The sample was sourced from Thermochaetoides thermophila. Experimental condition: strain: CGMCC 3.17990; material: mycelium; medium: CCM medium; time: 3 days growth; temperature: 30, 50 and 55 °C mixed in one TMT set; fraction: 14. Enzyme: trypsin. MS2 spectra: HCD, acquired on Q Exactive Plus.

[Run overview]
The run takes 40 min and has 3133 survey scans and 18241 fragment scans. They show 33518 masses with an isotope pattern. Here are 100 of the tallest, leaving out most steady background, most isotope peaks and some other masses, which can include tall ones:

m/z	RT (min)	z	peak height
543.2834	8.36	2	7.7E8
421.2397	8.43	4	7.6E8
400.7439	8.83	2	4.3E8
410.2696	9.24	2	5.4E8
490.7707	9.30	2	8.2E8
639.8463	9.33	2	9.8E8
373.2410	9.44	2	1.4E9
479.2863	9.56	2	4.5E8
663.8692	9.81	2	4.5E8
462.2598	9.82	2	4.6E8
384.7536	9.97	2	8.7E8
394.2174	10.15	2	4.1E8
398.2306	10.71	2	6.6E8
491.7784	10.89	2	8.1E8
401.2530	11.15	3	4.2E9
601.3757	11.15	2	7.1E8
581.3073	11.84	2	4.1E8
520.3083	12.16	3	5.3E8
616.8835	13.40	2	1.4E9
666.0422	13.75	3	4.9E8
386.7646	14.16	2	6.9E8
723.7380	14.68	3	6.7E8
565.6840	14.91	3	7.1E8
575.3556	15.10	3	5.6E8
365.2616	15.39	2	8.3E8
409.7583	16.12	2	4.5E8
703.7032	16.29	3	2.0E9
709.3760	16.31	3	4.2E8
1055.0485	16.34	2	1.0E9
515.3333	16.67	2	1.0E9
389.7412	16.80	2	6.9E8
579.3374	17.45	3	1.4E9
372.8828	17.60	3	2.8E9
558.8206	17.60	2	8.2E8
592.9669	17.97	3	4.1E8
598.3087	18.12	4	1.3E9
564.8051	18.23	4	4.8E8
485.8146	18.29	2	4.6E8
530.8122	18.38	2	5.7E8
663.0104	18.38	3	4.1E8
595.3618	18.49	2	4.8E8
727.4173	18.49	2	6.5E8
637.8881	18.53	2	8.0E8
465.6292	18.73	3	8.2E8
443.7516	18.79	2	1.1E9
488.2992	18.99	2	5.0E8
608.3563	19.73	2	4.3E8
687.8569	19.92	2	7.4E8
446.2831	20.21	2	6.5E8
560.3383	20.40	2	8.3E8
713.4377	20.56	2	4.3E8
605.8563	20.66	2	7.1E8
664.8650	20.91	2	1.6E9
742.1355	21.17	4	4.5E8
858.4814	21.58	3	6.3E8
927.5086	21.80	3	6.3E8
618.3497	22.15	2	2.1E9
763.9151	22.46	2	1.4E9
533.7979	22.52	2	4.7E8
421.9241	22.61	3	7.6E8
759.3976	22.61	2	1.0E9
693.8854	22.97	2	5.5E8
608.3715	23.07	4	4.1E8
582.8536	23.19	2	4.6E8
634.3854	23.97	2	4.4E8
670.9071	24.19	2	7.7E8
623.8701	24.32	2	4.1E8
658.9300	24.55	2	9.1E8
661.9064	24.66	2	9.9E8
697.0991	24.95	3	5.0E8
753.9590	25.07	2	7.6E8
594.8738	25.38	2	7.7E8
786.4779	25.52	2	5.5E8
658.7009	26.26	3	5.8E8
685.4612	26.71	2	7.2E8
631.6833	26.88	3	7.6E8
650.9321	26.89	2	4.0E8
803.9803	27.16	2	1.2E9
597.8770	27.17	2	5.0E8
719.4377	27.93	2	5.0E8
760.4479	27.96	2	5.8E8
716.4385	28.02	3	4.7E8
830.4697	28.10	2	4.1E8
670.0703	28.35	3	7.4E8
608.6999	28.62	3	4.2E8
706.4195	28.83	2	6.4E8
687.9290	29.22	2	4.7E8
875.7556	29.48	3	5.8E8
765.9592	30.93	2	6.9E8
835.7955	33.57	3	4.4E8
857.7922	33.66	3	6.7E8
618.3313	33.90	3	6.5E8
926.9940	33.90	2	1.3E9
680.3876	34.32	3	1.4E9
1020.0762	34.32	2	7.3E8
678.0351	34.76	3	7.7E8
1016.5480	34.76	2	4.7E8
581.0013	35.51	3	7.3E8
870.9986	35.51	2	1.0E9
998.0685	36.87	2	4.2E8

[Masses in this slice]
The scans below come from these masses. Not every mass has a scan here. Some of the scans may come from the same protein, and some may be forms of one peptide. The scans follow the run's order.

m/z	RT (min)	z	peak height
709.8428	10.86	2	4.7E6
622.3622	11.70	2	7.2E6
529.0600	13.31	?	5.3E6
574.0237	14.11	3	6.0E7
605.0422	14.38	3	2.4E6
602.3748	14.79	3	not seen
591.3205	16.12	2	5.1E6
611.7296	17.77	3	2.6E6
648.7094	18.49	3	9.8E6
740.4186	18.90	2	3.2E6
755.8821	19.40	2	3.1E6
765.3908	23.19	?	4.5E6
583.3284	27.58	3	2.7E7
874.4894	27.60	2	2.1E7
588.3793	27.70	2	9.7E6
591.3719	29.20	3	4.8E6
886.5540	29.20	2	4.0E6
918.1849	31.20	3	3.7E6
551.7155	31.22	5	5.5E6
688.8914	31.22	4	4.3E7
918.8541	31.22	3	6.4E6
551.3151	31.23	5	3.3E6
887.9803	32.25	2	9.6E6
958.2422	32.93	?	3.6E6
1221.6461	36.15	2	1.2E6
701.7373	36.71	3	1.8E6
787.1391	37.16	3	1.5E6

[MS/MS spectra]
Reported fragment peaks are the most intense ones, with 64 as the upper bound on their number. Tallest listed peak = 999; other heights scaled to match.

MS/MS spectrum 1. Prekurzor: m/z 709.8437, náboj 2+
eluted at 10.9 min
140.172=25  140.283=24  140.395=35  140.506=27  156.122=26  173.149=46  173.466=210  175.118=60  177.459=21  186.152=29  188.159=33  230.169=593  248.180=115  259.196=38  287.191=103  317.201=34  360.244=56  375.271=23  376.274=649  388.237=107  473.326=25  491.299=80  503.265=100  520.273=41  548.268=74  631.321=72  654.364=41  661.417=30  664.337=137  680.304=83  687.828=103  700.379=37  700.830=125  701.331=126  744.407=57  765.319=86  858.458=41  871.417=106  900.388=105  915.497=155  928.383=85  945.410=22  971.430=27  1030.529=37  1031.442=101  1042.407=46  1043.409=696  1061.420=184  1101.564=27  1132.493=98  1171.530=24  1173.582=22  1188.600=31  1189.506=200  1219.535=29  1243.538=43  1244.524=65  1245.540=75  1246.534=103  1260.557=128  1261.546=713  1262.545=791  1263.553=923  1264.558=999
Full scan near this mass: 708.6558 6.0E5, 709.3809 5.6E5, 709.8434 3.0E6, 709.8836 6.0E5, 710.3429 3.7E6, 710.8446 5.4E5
Identified fragments:
- 376.274: y1 +K[+229.1629]
- 491.299: y2 +D
- 654.364: y3 +Y
- 871.417: y5 +C[+57.0215]G
- 1031.442: y6 +C[+57.0215]
- 1132.493: y7 +T
- 287.191: b1 +[+229.1629]-G
- 388.237: b2 +T
- 548.268: b3 +C[+57.0215]
- 765.319: b5 +C[+57.0215]G
- 928.383: b6 +Y
- 1043.409: b7 +D
- 259.196: a1
- 360.244: a2
- 520.273: a3
- 900.388: a6
- 700.830: parent-18^2+
- 701.331: parent-17^2+
- 230.169: whole tag
Sequence: [+229.1629]-GTC[+57.0215]C[+57.0215]GYDK[+229.1629]
Confidence: 0.99
Alternatives: none found
Protein: Endo-1,5-alpha-L-arabinanase A (CTHT_0020850, G0S3F7, Chaetomium thermophilum)
Probably co-isolated: [+229.1629]-SADGAINQSVAR, 2+, precursor 709.38. Ions: y1 175.118, b3 503.265, b5 631.321, b6 744.407, y9 915.497, y10 1030.529, y11 1101.564

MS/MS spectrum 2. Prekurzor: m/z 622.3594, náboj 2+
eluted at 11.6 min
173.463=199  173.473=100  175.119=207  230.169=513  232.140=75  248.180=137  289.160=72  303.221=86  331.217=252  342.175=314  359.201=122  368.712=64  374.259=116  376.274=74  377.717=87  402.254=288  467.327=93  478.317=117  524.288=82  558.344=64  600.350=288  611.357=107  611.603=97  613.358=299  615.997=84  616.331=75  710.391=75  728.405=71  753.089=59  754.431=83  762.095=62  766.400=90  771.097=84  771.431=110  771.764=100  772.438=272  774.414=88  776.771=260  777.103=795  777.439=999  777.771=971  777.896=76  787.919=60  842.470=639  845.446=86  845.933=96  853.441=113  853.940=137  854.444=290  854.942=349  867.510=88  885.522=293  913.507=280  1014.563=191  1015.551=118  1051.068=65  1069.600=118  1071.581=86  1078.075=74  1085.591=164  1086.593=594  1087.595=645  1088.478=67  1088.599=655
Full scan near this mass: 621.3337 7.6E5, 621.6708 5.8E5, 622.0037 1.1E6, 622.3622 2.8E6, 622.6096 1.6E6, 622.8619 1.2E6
Identified fragments:
- 175.119: y1 +R
- 359.201: y3 +PS
- 842.470: y8
- 913.507: y9 +A
- 331.217: b1 +[+229.1629]-T
- 402.254: b2 +A
- 772.438: b6
- 885.522: b7 +L
- 1069.600: b9 +PS
- 342.175: y3-17
- 754.431: b6-18
- 867.510: b7-18
- 303.221: a1
- 374.259: a2
- 613.358: parent-18^2+
- 230.169: whole tag
Sequence: [+229.1629]-TAPATTLPSR
Confidence: 0.55
Alternatives: none found
Protein: Transcription initiation factor IIF subunit alpha-like protein (CTHT_0029340, G0S846, Chaetomium thermophilum), if the peptide is right

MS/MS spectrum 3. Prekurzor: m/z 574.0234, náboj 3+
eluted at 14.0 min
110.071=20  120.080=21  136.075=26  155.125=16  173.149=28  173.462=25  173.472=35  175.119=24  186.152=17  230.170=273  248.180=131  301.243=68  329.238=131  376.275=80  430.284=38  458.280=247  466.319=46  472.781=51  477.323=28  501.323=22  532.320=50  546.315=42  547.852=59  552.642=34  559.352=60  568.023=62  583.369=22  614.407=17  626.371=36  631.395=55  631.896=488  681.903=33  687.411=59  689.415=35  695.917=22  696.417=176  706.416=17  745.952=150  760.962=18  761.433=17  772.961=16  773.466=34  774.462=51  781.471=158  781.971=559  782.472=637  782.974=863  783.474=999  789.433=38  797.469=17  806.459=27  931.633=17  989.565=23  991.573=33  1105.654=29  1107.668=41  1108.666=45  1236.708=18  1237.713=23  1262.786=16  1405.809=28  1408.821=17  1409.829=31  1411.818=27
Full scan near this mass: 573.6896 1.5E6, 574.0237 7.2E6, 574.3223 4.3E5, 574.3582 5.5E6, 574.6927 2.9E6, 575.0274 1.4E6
Identified fragments:
- 376.275: y1 +K[+229.1629]
- 477.323: y2 +T
- 931.633: y4 +K[+229.1629]P
- 466.319: y4^2+
- 547.852: y5^2+ +Y
- 583.369: y6^2+ +A
- 1262.786: y7 +P
- 631.896: y7^2+
- 696.417: y8^2+ +E
- 329.238: b1 +[+229.1629]-V
- 458.280: b2 +E
- 626.371: b4 +PA
- 789.433: b5 +Y
- 687.411: y8-18^2+
- 301.243: a1
- 430.284: a2
- 761.433: a5
- 568.023: parent-18^3+
- 689.415: internal-PAYK[+229.1629]
- 136.075: imm Y
- 230.170: whole tag
Sequence: [+229.1629]-VEPAYK[+229.1629]PTK[+229.1629]
Confidence: 0.99
Alternatives: none found
Protein: Putative actin binding protein (CTHT_0059400, G0SER2, Chaetomium thermophilum)

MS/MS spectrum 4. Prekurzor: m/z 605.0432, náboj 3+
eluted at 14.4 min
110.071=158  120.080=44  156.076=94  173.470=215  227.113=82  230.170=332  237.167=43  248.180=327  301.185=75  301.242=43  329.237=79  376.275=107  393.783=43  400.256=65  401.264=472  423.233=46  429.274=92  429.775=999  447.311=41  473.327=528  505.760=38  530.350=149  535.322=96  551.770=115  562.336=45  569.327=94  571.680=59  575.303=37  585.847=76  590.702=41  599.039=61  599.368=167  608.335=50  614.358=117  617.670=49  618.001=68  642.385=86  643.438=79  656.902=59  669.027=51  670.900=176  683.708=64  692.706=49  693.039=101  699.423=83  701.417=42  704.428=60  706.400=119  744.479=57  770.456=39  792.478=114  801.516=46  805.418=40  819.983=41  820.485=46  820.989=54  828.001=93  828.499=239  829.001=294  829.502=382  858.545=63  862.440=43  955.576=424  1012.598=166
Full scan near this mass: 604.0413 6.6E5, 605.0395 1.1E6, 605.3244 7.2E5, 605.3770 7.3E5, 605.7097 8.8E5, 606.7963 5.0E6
Identified fragments:
- 376.275: y1 +K[+229.1629]
- 473.327: y2 +P
- 237.167: y2^2+
- 643.438: y4 +GL
- 744.479: y5 +T
- 955.576: y7 +PN
- 329.237: b1 +[+229.1629]-V
- 858.545: b3 +K[+229.1629]D[+57.0215]
- 429.775: b3^2+
- 535.322: b5^2+ +PN
- 585.847: b6^2+ +T
- 614.358: b7^2+ +G
- 670.900: b8^2+ +L
- 301.242: a1
- 599.039: parent-18^3+
- 599.368: parent-17^3+
- 230.170: whole tag
Sequence: [+229.1629]-VK[+229.1629]D[+57.0215]PNTGLPK[+229.1629]
Confidence: 0.75
Alternatives: none found
Protein: Putative actin binding protein (CTHT_0059400, G0SER2, Chaetomium thermophilum), if the peptide is right

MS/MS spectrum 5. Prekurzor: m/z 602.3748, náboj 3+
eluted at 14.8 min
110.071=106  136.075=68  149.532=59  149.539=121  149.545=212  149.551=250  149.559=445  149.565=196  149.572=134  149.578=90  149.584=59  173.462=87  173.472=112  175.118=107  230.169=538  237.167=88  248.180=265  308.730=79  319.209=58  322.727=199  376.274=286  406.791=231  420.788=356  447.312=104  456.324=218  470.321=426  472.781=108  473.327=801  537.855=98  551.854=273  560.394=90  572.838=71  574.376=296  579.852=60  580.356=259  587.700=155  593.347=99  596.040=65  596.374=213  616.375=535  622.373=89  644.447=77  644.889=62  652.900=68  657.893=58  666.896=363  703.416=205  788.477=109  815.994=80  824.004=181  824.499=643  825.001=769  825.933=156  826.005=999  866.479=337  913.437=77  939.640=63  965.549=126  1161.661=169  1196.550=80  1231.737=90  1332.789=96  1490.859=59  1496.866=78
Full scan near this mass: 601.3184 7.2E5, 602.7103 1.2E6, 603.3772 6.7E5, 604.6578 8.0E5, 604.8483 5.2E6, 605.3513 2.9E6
Identified fragments:
- 376.274: y1 +K[+229.1629]
- 473.327: y2 +P
- 237.167: y2^2+
- 574.376: y3 +T
- 703.416: y4 +E
- 866.479: y5 +Y
- 965.549: y6 +V
- 1161.661: y8 +PV
- 644.447: b2 +[+229.1629]-GK[+229.1629]
- 322.727: b2^2+
- 420.788: b4^2+ +PV
- 939.640: b5 +V
- 470.321: b5^2+
- 551.854: b6^2+ +Y
- 1231.737: b7 +E
- 616.375: b7^2+
- 1332.789: b8 +T
- 666.896: b8^2+
- 657.893: b8-18^2+
- 596.374: parent-18^3+
- 136.075: imm Y
- 230.169: whole tag
Sequence: [+229.1629]-GK[+229.1629]PVVYETPK[+229.1629]
Confidence: 0.99
Alternatives: none found
Protein: Nucleoporin AMO1 (AMO1, G0S381, Chaetomium thermophilum)

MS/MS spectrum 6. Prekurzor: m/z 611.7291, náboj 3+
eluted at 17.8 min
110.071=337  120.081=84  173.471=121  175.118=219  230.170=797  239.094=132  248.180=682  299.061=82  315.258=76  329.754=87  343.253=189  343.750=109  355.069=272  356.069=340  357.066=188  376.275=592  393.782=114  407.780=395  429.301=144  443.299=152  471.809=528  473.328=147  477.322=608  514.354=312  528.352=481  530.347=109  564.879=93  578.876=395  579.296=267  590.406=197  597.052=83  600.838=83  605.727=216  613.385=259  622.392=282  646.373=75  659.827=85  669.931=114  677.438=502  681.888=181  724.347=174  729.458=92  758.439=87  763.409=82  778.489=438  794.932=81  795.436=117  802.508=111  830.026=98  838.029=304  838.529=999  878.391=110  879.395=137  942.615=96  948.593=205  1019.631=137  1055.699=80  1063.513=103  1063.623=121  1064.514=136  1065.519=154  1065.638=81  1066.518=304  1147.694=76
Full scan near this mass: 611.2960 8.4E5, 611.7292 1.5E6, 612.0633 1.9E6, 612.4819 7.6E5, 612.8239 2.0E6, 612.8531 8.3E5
Identified fragments:
- 376.275: y1 +K[+229.1629]
- 477.322: y2 +T
- 590.406: y3 +I
- 677.438: y4 +S
- 778.489: y5 +T
- 948.593: y7 +GL
- 1019.631: y8 +A
- 1147.694: y9 +Q
- 343.750: b2^2+ +[+229.1629]-K[+229.1629]V
- 407.780: b3^2+ +Q
- 443.299: b4^2+ +A
- 942.615: b5 +G
- 471.809: b5^2+
- 1055.699: b6 +L
- 528.352: b6^2+
- 578.876: b7^2+ +T
- 622.392: b8^2+ +S
- 729.458: b10^2+ +IT
- 613.385: b8-18^2+
- 669.931: b9-18^2+
- 605.727: parent-18^3+
- 230.170: whole tag
Sequence: [+229.1629]-K[+229.1629]VQAGLTSITK[+229.1629]
Confidence: 0.99
Alternatives: none found
Protein: PHD-type domain-containing protein (CTHT_0034950, G0S6H6, Chaetomium thermophilum)

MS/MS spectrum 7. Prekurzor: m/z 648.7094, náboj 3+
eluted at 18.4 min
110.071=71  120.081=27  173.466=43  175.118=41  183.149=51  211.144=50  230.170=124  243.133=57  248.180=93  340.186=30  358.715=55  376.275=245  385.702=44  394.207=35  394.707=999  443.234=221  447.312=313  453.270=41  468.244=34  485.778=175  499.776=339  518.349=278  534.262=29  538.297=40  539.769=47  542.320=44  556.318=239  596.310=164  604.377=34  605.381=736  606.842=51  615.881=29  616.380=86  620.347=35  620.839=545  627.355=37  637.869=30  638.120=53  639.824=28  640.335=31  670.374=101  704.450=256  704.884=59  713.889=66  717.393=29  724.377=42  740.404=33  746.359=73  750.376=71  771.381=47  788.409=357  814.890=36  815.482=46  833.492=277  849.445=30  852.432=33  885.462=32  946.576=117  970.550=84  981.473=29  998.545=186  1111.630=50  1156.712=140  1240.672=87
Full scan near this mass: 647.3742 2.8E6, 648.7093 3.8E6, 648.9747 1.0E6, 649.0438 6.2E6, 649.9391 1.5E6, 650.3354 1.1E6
Identified fragments:
- 376.275: y1 +K[+229.1629]
- 447.312: y2 +A
- 518.349: y3 +A
- 605.381: y4 +S
- 704.450: y5 +V
- 833.492: y6 +E
- 946.576: y7 +I
- 1156.712: y9 +PI
- 788.409: b5
- 394.707: b5^2+
- 885.462: b6 +P
- 443.234: b6^2+
- 998.545: b7 +I
- 499.776: b7^2+
- 1111.630: b8 +I
- 556.318: b8^2+
- 1240.672: b9 +E
- 620.839: b9^2+
- 670.374: b10^2+ +V
- 713.889: b11^2+ +S
- 815.482: y6-18
- 771.381: b5-17
- 385.702: b5-18^2+
- 704.884: b11-18^2+
- 740.404: b12-18^2+
- 970.550: a7
- 183.149: internal-PI-28
- 211.144: internal-PI
- 243.133: internal-IE
- 453.270: internal-PIIE
- 230.170: whole tag
Sequence: [+229.1629]-RGETDPIIEVSAAK[+229.1629]
Confidence: 0.99
Alternatives: none found
Protein: Ribosome biogenesis regulatory protein homolog (HT_0057260, G0SCH6, Chaetomium thermophilum)

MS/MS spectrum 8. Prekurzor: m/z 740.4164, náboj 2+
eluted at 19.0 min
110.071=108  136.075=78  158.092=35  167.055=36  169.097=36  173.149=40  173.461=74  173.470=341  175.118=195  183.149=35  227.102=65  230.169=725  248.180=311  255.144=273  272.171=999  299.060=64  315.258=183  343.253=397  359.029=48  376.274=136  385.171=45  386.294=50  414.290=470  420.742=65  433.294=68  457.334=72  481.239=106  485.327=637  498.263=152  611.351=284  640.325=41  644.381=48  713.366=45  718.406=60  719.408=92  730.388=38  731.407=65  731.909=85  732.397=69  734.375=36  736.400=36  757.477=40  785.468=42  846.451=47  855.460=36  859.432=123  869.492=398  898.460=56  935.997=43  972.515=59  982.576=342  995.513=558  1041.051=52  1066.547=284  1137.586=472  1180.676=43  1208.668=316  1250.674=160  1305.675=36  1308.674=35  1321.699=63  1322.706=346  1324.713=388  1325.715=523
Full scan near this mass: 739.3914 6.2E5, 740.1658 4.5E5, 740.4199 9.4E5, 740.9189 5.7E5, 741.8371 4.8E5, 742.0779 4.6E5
Identified fragments:
- 175.118: y1 +R
- 272.171: y2 +P
- 498.263: y4 +PE
- 611.351: y5 +I
- 898.460: y8 +GTE
- 995.513: y9 +P
- 1066.547: y10 +A
- 1137.586: y11 +A
- 343.253: b1 +[+229.1629]-L
- 414.290: b2 +A
- 485.327: b3 +A
- 869.492: b7
- 982.576: b8 +I
- 1208.668: b10 +PE
- 158.092: y1-17
- 255.144: y2-17
- 481.239: y4-17
- 315.258: a1
- 386.294: a2
- 457.334: a3
- 1180.676: a10
- 731.407: parent-18^2+
- 731.909: parent-17^2+
- 169.097: internal-AP
- 227.102: internal-PE
- 385.171: internal-PGTE
- 230.169: whole tag
Sequence: [+229.1629]-LAAPGTEIPEPR
Confidence: 0.90
Alternatives: none found
Protein: WD40 repeat-containing protein (CTHT_0004520, G0RXW4, Chaetomium thermophilum)

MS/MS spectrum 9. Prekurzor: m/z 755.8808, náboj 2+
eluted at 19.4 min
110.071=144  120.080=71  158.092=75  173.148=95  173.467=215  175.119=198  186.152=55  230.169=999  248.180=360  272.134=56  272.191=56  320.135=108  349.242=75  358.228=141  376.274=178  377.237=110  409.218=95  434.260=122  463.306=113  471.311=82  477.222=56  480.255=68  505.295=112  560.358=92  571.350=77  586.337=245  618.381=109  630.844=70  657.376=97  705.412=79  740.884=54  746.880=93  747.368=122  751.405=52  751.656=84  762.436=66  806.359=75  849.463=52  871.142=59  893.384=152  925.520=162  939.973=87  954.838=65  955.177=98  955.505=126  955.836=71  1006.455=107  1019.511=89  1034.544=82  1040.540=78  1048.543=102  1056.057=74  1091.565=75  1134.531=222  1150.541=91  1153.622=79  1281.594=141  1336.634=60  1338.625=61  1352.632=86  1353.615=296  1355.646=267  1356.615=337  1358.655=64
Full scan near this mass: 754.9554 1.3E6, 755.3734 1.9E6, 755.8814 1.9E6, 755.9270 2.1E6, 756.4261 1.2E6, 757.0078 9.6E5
Identified fragments:
- 175.119: y1 +R
- 477.222: y5
- 806.359: y9
- 893.384: y10 +S
- 1134.531: y13 +GAL
- 377.237: b1 +[+229.1629]-F
- 434.260: b2 +G
- 505.295: b3 +A
- 618.381: b4 +L
- 705.412: b5 +S
- 762.436: b6 +G
- 849.463: b7 +S
- 1034.544: b9 +GQ
- 1091.565: b10 +G
- 1336.634: b13 +MGG
- 158.092: y1-17
- 272.134: y3-17
- 349.242: a1
- 746.880: parent-18^2+
- 747.368: parent-17^2+
- 120.080: imm F
- 230.169: whole tag
Sequence: [+229.1629]-FGALSGSGQGMGGR
Confidence: 0.99
Alternatives: none found
Protein: Nucleoporin AMO1 (AMO1, G0S381, Chaetomium thermophilum)
Probably co-isolated: [+229.1629]-QLDAVYESK[+229.1629], 2+, precursor 755.93. Ions: y1 376.274, y2 463.306, b2 471.311, b3 586.337, b4 657.376, y6 925.520, y7 1040.540, b7 1048.543, y8 1153.622

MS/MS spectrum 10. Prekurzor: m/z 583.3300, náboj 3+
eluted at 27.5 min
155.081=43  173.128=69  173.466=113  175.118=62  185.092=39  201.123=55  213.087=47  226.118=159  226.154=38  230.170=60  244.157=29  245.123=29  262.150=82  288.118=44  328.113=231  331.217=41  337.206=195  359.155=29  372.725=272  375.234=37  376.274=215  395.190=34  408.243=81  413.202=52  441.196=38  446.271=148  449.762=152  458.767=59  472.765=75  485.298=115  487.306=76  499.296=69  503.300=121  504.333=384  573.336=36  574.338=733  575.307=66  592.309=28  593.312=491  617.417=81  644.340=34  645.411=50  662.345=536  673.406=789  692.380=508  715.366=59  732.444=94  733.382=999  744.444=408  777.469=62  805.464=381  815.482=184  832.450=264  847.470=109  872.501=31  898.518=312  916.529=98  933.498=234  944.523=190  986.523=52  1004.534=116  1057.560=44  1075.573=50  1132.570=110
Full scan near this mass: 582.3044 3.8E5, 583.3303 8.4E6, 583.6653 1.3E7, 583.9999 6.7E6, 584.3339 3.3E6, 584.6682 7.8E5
Identified fragments:
- 175.118: y1 +R
- 262.150: y2 +S
- 375.234: y3 +L
- 446.271: y4 +A
- 662.345: y6 +SE
- 733.382: y7 +A
- 832.450: y8 +V
- 933.498: y9 +T
- 1004.534: y10 +A
- 1075.573: y11 +A
- 331.217: b1 +[+229.1629]-T
- 503.300: b3 +TA
- 574.338: b4 +A
- 673.406: b5 +V
- 744.444: b6 +A
- 815.482: b7 +A
- 916.529: b8 +T
- 245.123: y2-17
- 644.340: y6-18
- 715.366: y7-18
- 986.523: y10-18
- 1057.560: y11-18
- 898.518: b8-18
- 645.411: a5
- 173.128: internal-TV-28
- 201.123: internal-TV
- 288.118: internal-ASE
- 359.155: internal-ASEA
- 230.170: whole tag
Sequence: [+229.1629]-TTAAVAATVASEALSR
Confidence: 0.99
Alternatives: none found
Protein: Putative actin binding protein (CTHT_0059400, G0SER2, Chaetomium thermophilum)

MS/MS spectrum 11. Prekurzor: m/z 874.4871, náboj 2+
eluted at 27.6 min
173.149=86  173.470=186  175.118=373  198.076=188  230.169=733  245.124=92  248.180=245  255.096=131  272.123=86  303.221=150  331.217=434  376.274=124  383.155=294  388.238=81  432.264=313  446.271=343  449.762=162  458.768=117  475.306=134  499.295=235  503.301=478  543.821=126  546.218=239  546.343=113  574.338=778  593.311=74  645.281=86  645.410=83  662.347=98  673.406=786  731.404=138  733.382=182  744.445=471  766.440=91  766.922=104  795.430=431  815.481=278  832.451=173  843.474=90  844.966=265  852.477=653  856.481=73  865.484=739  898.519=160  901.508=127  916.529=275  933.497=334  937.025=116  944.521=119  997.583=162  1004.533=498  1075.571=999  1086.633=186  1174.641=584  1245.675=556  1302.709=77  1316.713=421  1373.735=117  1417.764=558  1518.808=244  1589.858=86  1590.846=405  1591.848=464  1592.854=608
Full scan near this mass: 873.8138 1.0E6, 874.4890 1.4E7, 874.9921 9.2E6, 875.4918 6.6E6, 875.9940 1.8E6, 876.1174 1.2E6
Same neutral mass as scan 10, at another charge and at about the same time. Shared peaks include scan 10's y1, y4, y6, y7, y8, y9, y10 and y11.
Identified fragments:
- 175.118: y1 +R
- 446.271: y4 +ALS
- 662.347: y6 +SE
- 733.382: y7 +A
- 832.451: y8 +V
- 933.497: y9 +T
- 1004.533: y10 +A
- 1075.571: y11 +A
- 1174.641: y12 +V
- 1245.675: y13 +A
- 1316.713: y14 +A
- 1417.764: y15 +T
- 331.217: b1 +[+229.1629]-T
- 432.264: b2 +T
- 503.301: b3 +A
- 574.338: b4 +A
- 673.406: b5 +V
- 744.445: b6 +A
- 815.481: b7 +A
- 916.529: b8 +T
- 1086.633: b10 +VA
- 1302.709: b12 +SE
- 1373.735: b13 +A
- 245.124: y2-17
- 898.519: b8-18
- 997.583: b9-18
- 303.221: a1
- 475.306: a3
- 546.343: a4
- 645.410: a5
- 865.484: parent-18^2+
- 230.169: whole tag
Sequence: [+229.1629]-TTAAVAATVASEALSR
Confidence: 0.99
Alternatives: none found
Protein: Putative actin binding protein (CTHT_0059400, G0SER2, Chaetomium thermophilum)

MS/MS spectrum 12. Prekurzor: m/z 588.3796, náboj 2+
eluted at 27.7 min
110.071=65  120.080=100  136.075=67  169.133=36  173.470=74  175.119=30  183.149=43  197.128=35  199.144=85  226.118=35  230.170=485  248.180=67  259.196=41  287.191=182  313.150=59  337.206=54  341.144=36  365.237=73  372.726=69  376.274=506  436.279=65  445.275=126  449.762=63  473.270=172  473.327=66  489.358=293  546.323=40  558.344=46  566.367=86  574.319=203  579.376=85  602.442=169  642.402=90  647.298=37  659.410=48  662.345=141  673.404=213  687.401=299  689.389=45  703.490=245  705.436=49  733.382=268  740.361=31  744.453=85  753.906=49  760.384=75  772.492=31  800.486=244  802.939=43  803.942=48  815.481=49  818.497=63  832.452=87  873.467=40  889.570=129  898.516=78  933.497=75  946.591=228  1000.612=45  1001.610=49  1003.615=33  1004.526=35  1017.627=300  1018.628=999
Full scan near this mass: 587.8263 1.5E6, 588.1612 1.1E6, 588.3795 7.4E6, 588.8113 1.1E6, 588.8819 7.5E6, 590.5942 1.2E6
Identified fragments:
- 376.274: y1 +K[+229.1629]
- 489.358: y2 +L
- 889.570: y6
- 287.191: b1 +[+229.1629]-G
- 687.401: b5
- 800.486: b6 +L
- 259.196: a1
- 659.410: a5
- 772.492: a6
- 579.376: parent-18^2+
- 120.080: imm F
- 230.170: whole tag
Sequence: [+229.1629]-GVFGPLK[+229.1629]
Confidence: 0.60
Alternatives: none found
Protein: WD40 repeat-containing protein (CTHT_0004520, G0RXW4, Chaetomium thermophilum), if the peptide is right

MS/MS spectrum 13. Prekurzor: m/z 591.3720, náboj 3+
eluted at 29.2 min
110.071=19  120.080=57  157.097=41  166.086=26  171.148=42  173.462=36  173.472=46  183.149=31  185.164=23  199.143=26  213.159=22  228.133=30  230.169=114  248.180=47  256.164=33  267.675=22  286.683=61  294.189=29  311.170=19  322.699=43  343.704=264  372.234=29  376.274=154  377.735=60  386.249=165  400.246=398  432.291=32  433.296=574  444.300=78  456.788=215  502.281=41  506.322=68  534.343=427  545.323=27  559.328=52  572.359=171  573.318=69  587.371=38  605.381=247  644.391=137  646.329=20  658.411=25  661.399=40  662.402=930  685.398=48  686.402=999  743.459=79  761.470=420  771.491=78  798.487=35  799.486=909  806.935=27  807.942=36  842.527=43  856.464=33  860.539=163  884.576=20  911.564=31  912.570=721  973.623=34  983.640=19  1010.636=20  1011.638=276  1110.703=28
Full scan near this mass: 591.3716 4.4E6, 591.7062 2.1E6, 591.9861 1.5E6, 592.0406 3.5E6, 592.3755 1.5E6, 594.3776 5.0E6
Identified fragments:
- 376.274: y1 +K[+229.1629]
- 433.296: y2 +G
- 534.343: y3 +T
- 267.675: y3^2+
- 605.381: y4 +A
- 662.402: y5 +G
- 761.470: y6 +V
- 860.539: y7 +V
- 973.623: y8 +L
- 444.300: b2 +[+229.1629]-TL
- 572.359: b3 +Q
- 686.402: b4 +N
- 799.486: b5 +I
- 912.570: b6 +L
- 1011.638: b7 +V
- 1110.703: b8 +V
- 587.371: y4-18
- 294.189: y4-18^2+
- 644.391: y5-18
- 322.699: y5-18^2+
- 743.459: y6-18
- 372.234: y6-18^2+
- 842.527: y7-18
- 658.411: a4
- 771.491: a5
- 884.576: a6
- 983.640: a7
- 157.097: internal-VG
- 171.148: internal-VV-28
- 185.164: internal-LV-28
- 199.143: internal-VV
- 213.159: internal-LV
- 228.133: internal-NI
- 256.164: internal-VVG
- 230.169: whole tag
Sequence: [+229.1629]-TLQNILVVGATGK[+229.1629]
Confidence: 0.99
Alternatives: none found
Protein: NmrA-like domain-containing protein (CTHT_0019810, G0S363, Chaetomium thermophilum)

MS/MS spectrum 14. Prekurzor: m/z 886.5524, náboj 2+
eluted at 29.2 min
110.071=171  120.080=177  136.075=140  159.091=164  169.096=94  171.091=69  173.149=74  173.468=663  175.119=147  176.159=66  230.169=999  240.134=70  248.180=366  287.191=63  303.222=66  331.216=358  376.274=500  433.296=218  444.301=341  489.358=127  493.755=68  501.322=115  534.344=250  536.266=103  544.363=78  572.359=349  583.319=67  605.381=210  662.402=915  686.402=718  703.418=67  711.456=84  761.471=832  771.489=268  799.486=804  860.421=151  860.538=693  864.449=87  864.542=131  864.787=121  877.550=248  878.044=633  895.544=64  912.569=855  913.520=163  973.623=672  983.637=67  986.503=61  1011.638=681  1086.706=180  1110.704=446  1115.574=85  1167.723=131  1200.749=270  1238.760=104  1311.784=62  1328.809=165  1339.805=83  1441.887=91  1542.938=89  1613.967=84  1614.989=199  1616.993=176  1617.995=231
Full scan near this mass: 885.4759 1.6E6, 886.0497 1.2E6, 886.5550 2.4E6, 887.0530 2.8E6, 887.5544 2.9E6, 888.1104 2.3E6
Same neutral mass as scan 13, in a different charge state and at about the same time. Recurring here: scan 13's y1, y2, y3, y4, y5, y6, y7 and y8.
Identified fragments:
- 376.274: y1 +K[+229.1629]
- 433.296: y2 +G
- 534.344: y3 +T
- 605.381: y4 +A
- 662.402: y5 +G
- 761.471: y6 +V
- 860.538: y7 +V
- 973.623: y8 +L
- 1086.706: y9 +I
- 1200.749: y10 +N
- 1328.809: y11 +Q
- 1441.887: y12 +L
- 331.216: b1 +[+229.1629]-T
- 444.301: b2 +L
- 572.359: b3 +Q
- 686.402: b4 +N
- 799.486: b5 +I
- 912.569: b6 +L
- 1011.638: b7 +V
- 1110.704: b8 +V
- 1167.723: b9 +G
- 1238.760: b10 +A
- 1339.805: b11 +T
- 1311.784: y11-17
- 895.544: b6-17
- 303.222: a1
- 544.363: a3
- 771.489: a5
- 983.637: a7
- 877.550: parent-18^2+
- 878.044: parent-17^2+
- 230.169: whole tag
Sequence: [+229.1629]-TLQNILVVGATGK[+229.1629]
Confidence: 0.99
Alternatives: none found
Protein: NmrA-like domain-containing protein (CTHT_0019810, G0S363, Chaetomium thermophilum)

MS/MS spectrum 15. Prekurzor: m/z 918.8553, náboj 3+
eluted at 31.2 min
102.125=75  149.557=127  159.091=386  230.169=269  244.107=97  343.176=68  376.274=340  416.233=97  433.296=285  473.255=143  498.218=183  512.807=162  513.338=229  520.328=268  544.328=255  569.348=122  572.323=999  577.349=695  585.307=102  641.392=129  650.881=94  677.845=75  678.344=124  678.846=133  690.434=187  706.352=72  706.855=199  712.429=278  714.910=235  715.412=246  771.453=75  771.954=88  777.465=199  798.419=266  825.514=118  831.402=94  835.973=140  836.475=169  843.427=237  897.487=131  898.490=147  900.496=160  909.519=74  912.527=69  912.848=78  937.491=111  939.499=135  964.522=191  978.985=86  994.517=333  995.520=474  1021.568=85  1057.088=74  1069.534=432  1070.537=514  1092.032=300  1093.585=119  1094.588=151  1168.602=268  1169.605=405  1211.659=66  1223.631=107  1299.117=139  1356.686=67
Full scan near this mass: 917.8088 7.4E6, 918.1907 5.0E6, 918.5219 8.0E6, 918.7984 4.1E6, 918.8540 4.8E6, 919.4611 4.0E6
Identified fragments:
- 376.274: y1 +K[+229.1629]
- 513.338: y2 +H
- 641.392: y3 +Q
- 712.429: y4 +A
- 1211.659: y8
- 825.514: b5
- 512.807: b7^2+ +AQ
- 569.348: b8^2+ +L
- 650.881: b9^2+ +Y
- 714.910: b10^2+ +Q
- 771.453: b11^2+ +L
- 835.973: b12^2+ +E
- 900.496: b13^2+ +E
- 964.522: b14^2+ +Q
- 230.169: whole tag
- 715.412: b10^2+ iso1
- 771.954: b11^2+ iso1
- 836.475: b12^2+ iso1
Sequence: [+229.1629]-RPTLQAQLYQLEEQLAQHK[+229.1629] at M+2
Confidence: 0.98
Alternatives: none found
Protein: YAG7-like dimerisation domain-containing protein (CTHT_0006480, G0RYF2, Chaetomium thermophilum)

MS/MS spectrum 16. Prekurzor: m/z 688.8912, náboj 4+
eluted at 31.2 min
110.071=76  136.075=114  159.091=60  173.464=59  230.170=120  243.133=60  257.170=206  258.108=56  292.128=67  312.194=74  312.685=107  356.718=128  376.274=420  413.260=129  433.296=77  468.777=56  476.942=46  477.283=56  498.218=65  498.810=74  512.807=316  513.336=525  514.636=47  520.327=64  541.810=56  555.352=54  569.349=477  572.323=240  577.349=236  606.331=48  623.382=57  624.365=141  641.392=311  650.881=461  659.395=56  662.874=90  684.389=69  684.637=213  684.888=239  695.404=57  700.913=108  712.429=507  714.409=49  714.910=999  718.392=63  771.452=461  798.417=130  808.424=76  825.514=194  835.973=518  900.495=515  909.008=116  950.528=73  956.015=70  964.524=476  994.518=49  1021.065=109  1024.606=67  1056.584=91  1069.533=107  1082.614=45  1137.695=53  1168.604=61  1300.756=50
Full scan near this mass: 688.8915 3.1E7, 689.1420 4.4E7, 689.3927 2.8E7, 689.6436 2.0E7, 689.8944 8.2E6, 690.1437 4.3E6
Identified fragments:
- 376.274: y1 +K[+229.1629]
- 513.336: y2 +H
- 257.170: y2^2+
- 641.392: y3 +Q
- 712.429: y4 +A
- 356.718: y4^2+
- 1082.614: y7 +EQL
- 541.810: y7^2+
- 606.331: y8^2+ +E
- 662.874: y9^2+ +L
- 825.514: b5
- 413.260: b5^2+
- 1024.606: b7 +AQ
- 512.807: b7^2+
- 1137.695: b8 +L
- 569.349: b8^2+
- 1300.756: b9 +Y
- 650.881: b9^2+
- 714.910: b10^2+ +Q
- 771.452: b11^2+ +L
- 835.973: b12^2+ +E
- 900.495: b13^2+ +E
- 964.524: b14^2+ +Q
- 1021.065: b15^2+ +L
- 1056.584: b16^2+ +A
- 623.382: y3-18
- 624.365: y3-17
- 312.685: y3-17^2+
- 695.404: y4-17
- 468.777: y6-17^2+
- 718.392: y10-17^2+
- 956.015: b14-17^2+
- 684.389: parent-18^4+
- 684.637: parent-17^4+
- 243.133: internal-LE
- 258.108: internal-EQ
- 292.128: internal-YQ
- 312.194: internal-PTL
- 110.071: imm H
- 136.075: imm Y
- 230.170: whole tag
- 684.888: parent-17^4+ iso1
Sequence: [+229.1629]-RPTLQAQLYQLEEQLAQHK[+229.1629]
Confidence: 0.98
Alternatives: none found
Protein: YAG7-like dimerisation domain-containing protein (CTHT_0006480, G0RYF2, Chaetomium thermophilum)

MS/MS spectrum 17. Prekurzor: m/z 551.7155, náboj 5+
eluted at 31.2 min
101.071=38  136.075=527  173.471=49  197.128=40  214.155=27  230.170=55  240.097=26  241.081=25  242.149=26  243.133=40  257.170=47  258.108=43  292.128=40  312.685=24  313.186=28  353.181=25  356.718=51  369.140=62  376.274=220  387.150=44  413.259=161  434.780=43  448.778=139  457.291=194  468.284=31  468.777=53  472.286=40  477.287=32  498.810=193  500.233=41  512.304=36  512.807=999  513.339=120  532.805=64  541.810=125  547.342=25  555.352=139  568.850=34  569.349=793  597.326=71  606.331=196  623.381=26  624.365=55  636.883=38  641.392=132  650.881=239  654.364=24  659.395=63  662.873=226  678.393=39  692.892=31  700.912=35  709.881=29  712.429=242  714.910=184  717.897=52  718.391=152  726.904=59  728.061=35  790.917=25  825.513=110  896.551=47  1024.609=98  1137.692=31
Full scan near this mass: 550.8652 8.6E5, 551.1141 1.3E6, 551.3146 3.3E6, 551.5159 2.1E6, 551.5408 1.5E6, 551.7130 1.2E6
Identified fragments:
- 376.274: y1 +K[+229.1629]
- 513.339: y2 +H
- 257.170: y2^2+
- 641.392: y3 +Q
- 712.429: y4 +A
- 356.718: y4^2+
- 477.287: y6^2+ +QL
- 541.810: y7^2+ +E
- 606.331: y8^2+ +E
- 662.873: y9^2+ +L
- 726.904: y10^2+ +Q
- 825.513: b5
- 413.259: b5^2+
- 896.551: b6 +A
- 448.778: b6^2+
- 1024.609: b7 +Q
- 512.807: b7^2+
- 1137.692: b8 +L
- 569.349: b8^2+
- 650.881: b9^2+ +Y
- 714.910: b10^2+ +Q
- 623.381: y3-18
- 624.365: y3-17
- 312.685: y3-17^2+
- 468.777: y6-17^2+
- 532.805: y7-18^2+
- 597.326: y8-18^2+
- 654.364: y9-17^2+
- 717.897: y10-18^2+
- 718.391: y10-17^2+
- 214.155: internal-LQ-28
- 240.097: internal-EQ-18
- 242.149: internal-LQ
- 243.133: internal-LE
- 258.108: internal-EQ
- 292.128: internal-YQ
- 313.186: internal-LQA
- 369.140: internal-EEQ-18
- 387.150: internal-EEQ
- 500.233: internal-QLEE
- 101.071: imm Q
- 136.075: imm Y
- 230.170: whole tag
Sequence: [+229.1629]-RPTLQAQLYQLEEQLAQHK[+229.1629] at M+2
Confidence: 0.99
Alternatives: none found
Protein: YAG7-like dimerisation domain-containing protein (CTHT_0006480, G0RYF2, Chaetomium thermophilum)

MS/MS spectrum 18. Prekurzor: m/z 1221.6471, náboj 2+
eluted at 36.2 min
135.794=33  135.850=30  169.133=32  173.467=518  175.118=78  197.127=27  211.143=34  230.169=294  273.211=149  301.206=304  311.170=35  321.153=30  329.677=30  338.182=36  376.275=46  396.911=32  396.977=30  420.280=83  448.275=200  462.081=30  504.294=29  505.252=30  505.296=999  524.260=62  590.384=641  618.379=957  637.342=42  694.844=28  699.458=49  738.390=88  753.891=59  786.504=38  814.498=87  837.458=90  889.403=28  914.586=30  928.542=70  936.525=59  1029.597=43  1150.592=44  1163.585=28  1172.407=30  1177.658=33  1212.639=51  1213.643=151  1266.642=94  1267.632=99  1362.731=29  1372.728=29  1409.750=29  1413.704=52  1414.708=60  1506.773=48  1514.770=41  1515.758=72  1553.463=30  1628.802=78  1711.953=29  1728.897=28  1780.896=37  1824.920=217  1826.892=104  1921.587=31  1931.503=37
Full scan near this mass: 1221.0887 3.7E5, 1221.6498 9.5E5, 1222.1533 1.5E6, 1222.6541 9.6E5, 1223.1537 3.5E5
Identified fragments:
- 175.118: y1 +R
- 338.182: y2 +Y
- 524.260: y3 +W
- 637.342: y4 +L
- 738.390: y5 +T
- 837.458: y6 +V
- 936.525: y7 +V
- 1266.642: y10 +SNE
- 1413.704: y11 +F
- 1514.770: y12 +T
- 1628.802: y13 +N
- 1824.920: y15 +PV
- 301.206: b1 +[+229.1629]-A
- 448.275: b2 +F
- 505.296: b3 +G
- 618.379: b4 +I
- 814.498: b6 +PV
- 928.542: b7 +N
- 1029.597: b8 +T
- 1506.773: b12
- 321.153: y2-17
- 273.211: a1
- 420.280: a2
- 590.384: a4
- 786.504: a6
- 1212.639: parent-18^2+
- 169.133: internal-PV-28
- 197.127: internal-PV
- 211.143: internal-IP
- 311.170: internal-PVN
- 230.169: whole tag
- 1414.708: y11 iso1
Sequence: [+229.1629]-AFGIPVNTFSNEVVTLWYR
Confidence: 0.99
Alternatives: none found
Protein: Negative regulator of the PHO system (CTHT_0026030, G0S6A2, Chaetomium thermophilum)

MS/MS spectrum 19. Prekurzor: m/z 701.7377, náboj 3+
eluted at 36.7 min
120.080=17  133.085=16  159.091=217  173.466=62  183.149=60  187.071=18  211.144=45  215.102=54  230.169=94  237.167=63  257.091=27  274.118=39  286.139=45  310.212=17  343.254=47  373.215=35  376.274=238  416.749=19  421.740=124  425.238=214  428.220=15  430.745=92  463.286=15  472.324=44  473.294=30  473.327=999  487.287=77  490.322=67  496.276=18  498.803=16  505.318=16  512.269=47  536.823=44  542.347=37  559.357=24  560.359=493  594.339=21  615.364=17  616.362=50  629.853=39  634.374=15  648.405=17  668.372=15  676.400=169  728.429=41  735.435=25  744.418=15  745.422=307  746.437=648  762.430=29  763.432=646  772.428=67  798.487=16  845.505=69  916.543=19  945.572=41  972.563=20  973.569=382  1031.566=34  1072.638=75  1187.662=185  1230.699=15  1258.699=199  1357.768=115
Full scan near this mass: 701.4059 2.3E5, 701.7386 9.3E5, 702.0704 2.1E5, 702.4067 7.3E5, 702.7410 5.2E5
Identified fragments:
- 376.274: y1 +K[+229.1629]
- 473.327: y2 +P
- 237.167: y2^2+
- 560.359: y3 +S
- 746.437: y4 +W
- 845.505: y5 +V
- 916.543: y6 +A
- 1031.566: y7 +D
- 343.254: b1 +[+229.1629]-L
- 490.322: b2 +F
- 676.400: b3 +W
- 763.432: b4 +S
- 973.569: b6 +PI
- 1072.638: b7 +V
- 1187.662: b8 +D
- 1258.699: b9 +A
- 1357.768: b10 +V
- 542.347: y3-18
- 728.429: y4-18
- 745.422: b4-18
- 648.405: a3
- 735.435: a4
- 945.572: a6
- 1230.699: a9
- 183.149: internal-PI-28
- 187.071: internal-DA
- 211.144: internal-PI
- 215.102: internal-VD
- 274.118: internal-WS
- 286.139: internal-VDA
- 310.212: internal-PIV
- 425.238: internal-PIVD
- 496.276: internal-PIVDA
- 120.080: imm F
- 159.091: imm W
- 230.169: whole tag
Sequence: [+229.1629]-LFWSPIVDAVWSPK[+229.1629]
Confidence: 0.99
Alternatives: none found
Protein: Uncharacterized protein (CTHT_0012660, G0S181, Chaetomium thermophilum)

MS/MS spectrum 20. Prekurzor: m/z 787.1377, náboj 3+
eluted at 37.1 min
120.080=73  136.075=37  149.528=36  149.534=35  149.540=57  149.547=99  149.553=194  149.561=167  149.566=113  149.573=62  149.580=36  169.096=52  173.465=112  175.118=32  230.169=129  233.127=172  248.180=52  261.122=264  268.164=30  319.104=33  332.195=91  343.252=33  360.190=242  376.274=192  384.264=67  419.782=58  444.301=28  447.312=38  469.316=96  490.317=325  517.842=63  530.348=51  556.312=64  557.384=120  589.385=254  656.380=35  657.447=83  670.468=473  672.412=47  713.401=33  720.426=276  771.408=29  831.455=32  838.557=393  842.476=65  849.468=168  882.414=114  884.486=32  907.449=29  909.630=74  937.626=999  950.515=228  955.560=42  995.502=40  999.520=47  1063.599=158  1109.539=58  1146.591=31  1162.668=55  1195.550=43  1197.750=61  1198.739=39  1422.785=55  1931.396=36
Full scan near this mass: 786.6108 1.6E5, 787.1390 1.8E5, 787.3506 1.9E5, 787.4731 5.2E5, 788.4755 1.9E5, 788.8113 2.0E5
Identified fragments:
- 376.274: y1 +K[+229.1629]
- 490.317: y2 +N
- 589.385: y3 +V
- 720.426: y4 +M
- 849.468: y5 +E
- 950.515: y6 +T
- 1063.599: y7 +L
- 1162.668: y8 +V
- 1422.785: y10 +PY
- 343.252: b1 +[+229.1629]-I
- 444.301: b2 +T
- 557.384: b3 +I
- 670.468: b4 +L
- 838.557: b6 +PA
- 937.626: b7 +V
- 1197.750: b9 +PY
- 831.455: y5-18
- 909.630: a7
- 169.096: internal-PA
- 233.127: internal-PY-28
- 261.122: internal-PY
- 268.164: internal-PAV
- 360.190: internal-VPY
- 136.075: imm Y
- 230.169: whole tag
Sequence: [+229.1629]-ITILPAVPYVLTEMVNK[+229.1629]
Confidence: 0.99
Alternatives: none found
Protein: Uncharacterized protein (CTHT_0052510, G0SDP5, Chaetomium thermophilum)

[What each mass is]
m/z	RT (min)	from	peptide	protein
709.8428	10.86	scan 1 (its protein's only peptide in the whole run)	[+229.1629]-GTC[+57.0215]C[+57.0215]GYDK[+229.1629]	Endo-1,5-alpha-L-arabinanase A (G0S3F7) (rests on one peptide)
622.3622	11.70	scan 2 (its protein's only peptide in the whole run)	[+229.1629]-TAPATTLPSR (uncertain)	Transcription initiation factor IIF subunit alpha-like protein (G0S846), if the peptide is right (rests on one peptide)
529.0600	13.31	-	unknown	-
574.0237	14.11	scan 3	[+229.1629]-VEPAYK[+229.1629]PTK[+229.1629]	Putative actin binding protein (G0SER2)
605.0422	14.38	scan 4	[+229.1629]-VK[+229.1629]D[+57.0215]PNTGLPK[+229.1629] (uncertain)	Putative actin binding protein (G0SER2), if the peptide is right
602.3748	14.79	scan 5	[+229.1629]-GK[+229.1629]PVVYETPK[+229.1629]	AMO1
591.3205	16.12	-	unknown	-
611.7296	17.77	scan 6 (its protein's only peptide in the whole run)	[+229.1629]-K[+229.1629]VQAGLTSITK[+229.1629]	PHD-type domain-containing protein (G0S6H6) (rests on one peptide)
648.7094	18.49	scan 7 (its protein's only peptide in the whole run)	[+229.1629]-RGETDPIIEVSAAK[+229.1629]	HT_0057260 (rests on one peptide)
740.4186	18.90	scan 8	[+229.1629]-LAAPGTEIPEPR	WD40 repeat-containing protein (G0RXW4)
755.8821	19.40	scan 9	[+229.1629]-FGALSGSGQGMGGR	AMO1
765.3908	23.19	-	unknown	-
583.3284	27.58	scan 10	[+229.1629]-TTAAVAATVASEALSR	Putative actin binding protein (G0SER2)
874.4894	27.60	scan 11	[+229.1629]-TTAAVAATVASEALSR	Putative actin binding protein (G0SER2)
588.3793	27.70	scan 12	[+229.1629]-GVFGPLK[+229.1629] (uncertain)	WD40 repeat-containing protein (G0RXW4), if the peptide is right
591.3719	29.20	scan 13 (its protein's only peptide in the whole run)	[+229.1629]-TLQNILVVGATGK[+229.1629]	NmrA-like domain-containing protein (G0S363) (rests on one peptide)
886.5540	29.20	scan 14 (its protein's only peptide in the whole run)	[+229.1629]-TLQNILVVGATGK[+229.1629]	NmrA-like domain-containing protein (G0S363) (rests on one peptide)
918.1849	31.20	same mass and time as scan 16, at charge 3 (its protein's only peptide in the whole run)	[+229.1629]-RPTLQAQLYQLEEQLAQHK[+229.1629]	YAG7-like dimerisation domain-containing protein (G0RYF2) (rests on one peptide)
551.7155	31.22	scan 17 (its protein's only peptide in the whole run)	[+229.1629]-RPTLQAQLYQLEEQLAQHK[+229.1629] at M+2	YAG7-like dimerisation domain-containing protein (G0RYF2) (rests on one peptide)
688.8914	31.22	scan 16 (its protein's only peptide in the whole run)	[+229.1629]-RPTLQAQLYQLEEQLAQHK[+229.1629]	YAG7-like dimerisation domain-containing protein (G0RYF2) (rests on one peptide)
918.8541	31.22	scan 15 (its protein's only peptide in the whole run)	[+229.1629]-RPTLQAQLYQLEEQLAQHK[+229.1629] at M+2	YAG7-like dimerisation domain-containing protein (G0RYF2) (rests on one peptide)
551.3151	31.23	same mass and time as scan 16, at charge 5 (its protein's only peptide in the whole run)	[+229.1629]-RPTLQAQLYQLEEQLAQHK[+229.1629]	YAG7-like dimerisation domain-containing protein (G0RYF2) (rests on one peptide)
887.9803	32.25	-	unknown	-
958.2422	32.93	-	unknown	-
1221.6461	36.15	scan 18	[+229.1629]-AFGIPVNTFSNEVVTLWYR	Negative regulator of the PHO system (G0S6A2)
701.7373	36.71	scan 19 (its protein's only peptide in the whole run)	[+229.1629]-LFWSPIVDAVWSPK[+229.1629]	Uncharacterized protein (G0S181) (rests on one peptide)
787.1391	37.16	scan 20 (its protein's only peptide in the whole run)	[+229.1629]-ITILPAVPYVLTEMVNK[+229.1629]	Uncharacterized protein (G0SDP5) (rests on one peptide)

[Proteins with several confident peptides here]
- Scans 3, 10 and 11: 2 peptides of Putative actin binding protein (CTHT_0059400, G0SER2, Chaetomium thermophilum). These scans cover residues 226-234 and 611-626 of its 789 residues. Scan 4 may belong here too.
- Scans 5 and 9: 2 peptides of Nucleoporin AMO1 (AMO1, G0S381, Chaetomium thermophilum). These scans cover residues 33-46 and 472-481 of its 557 residues.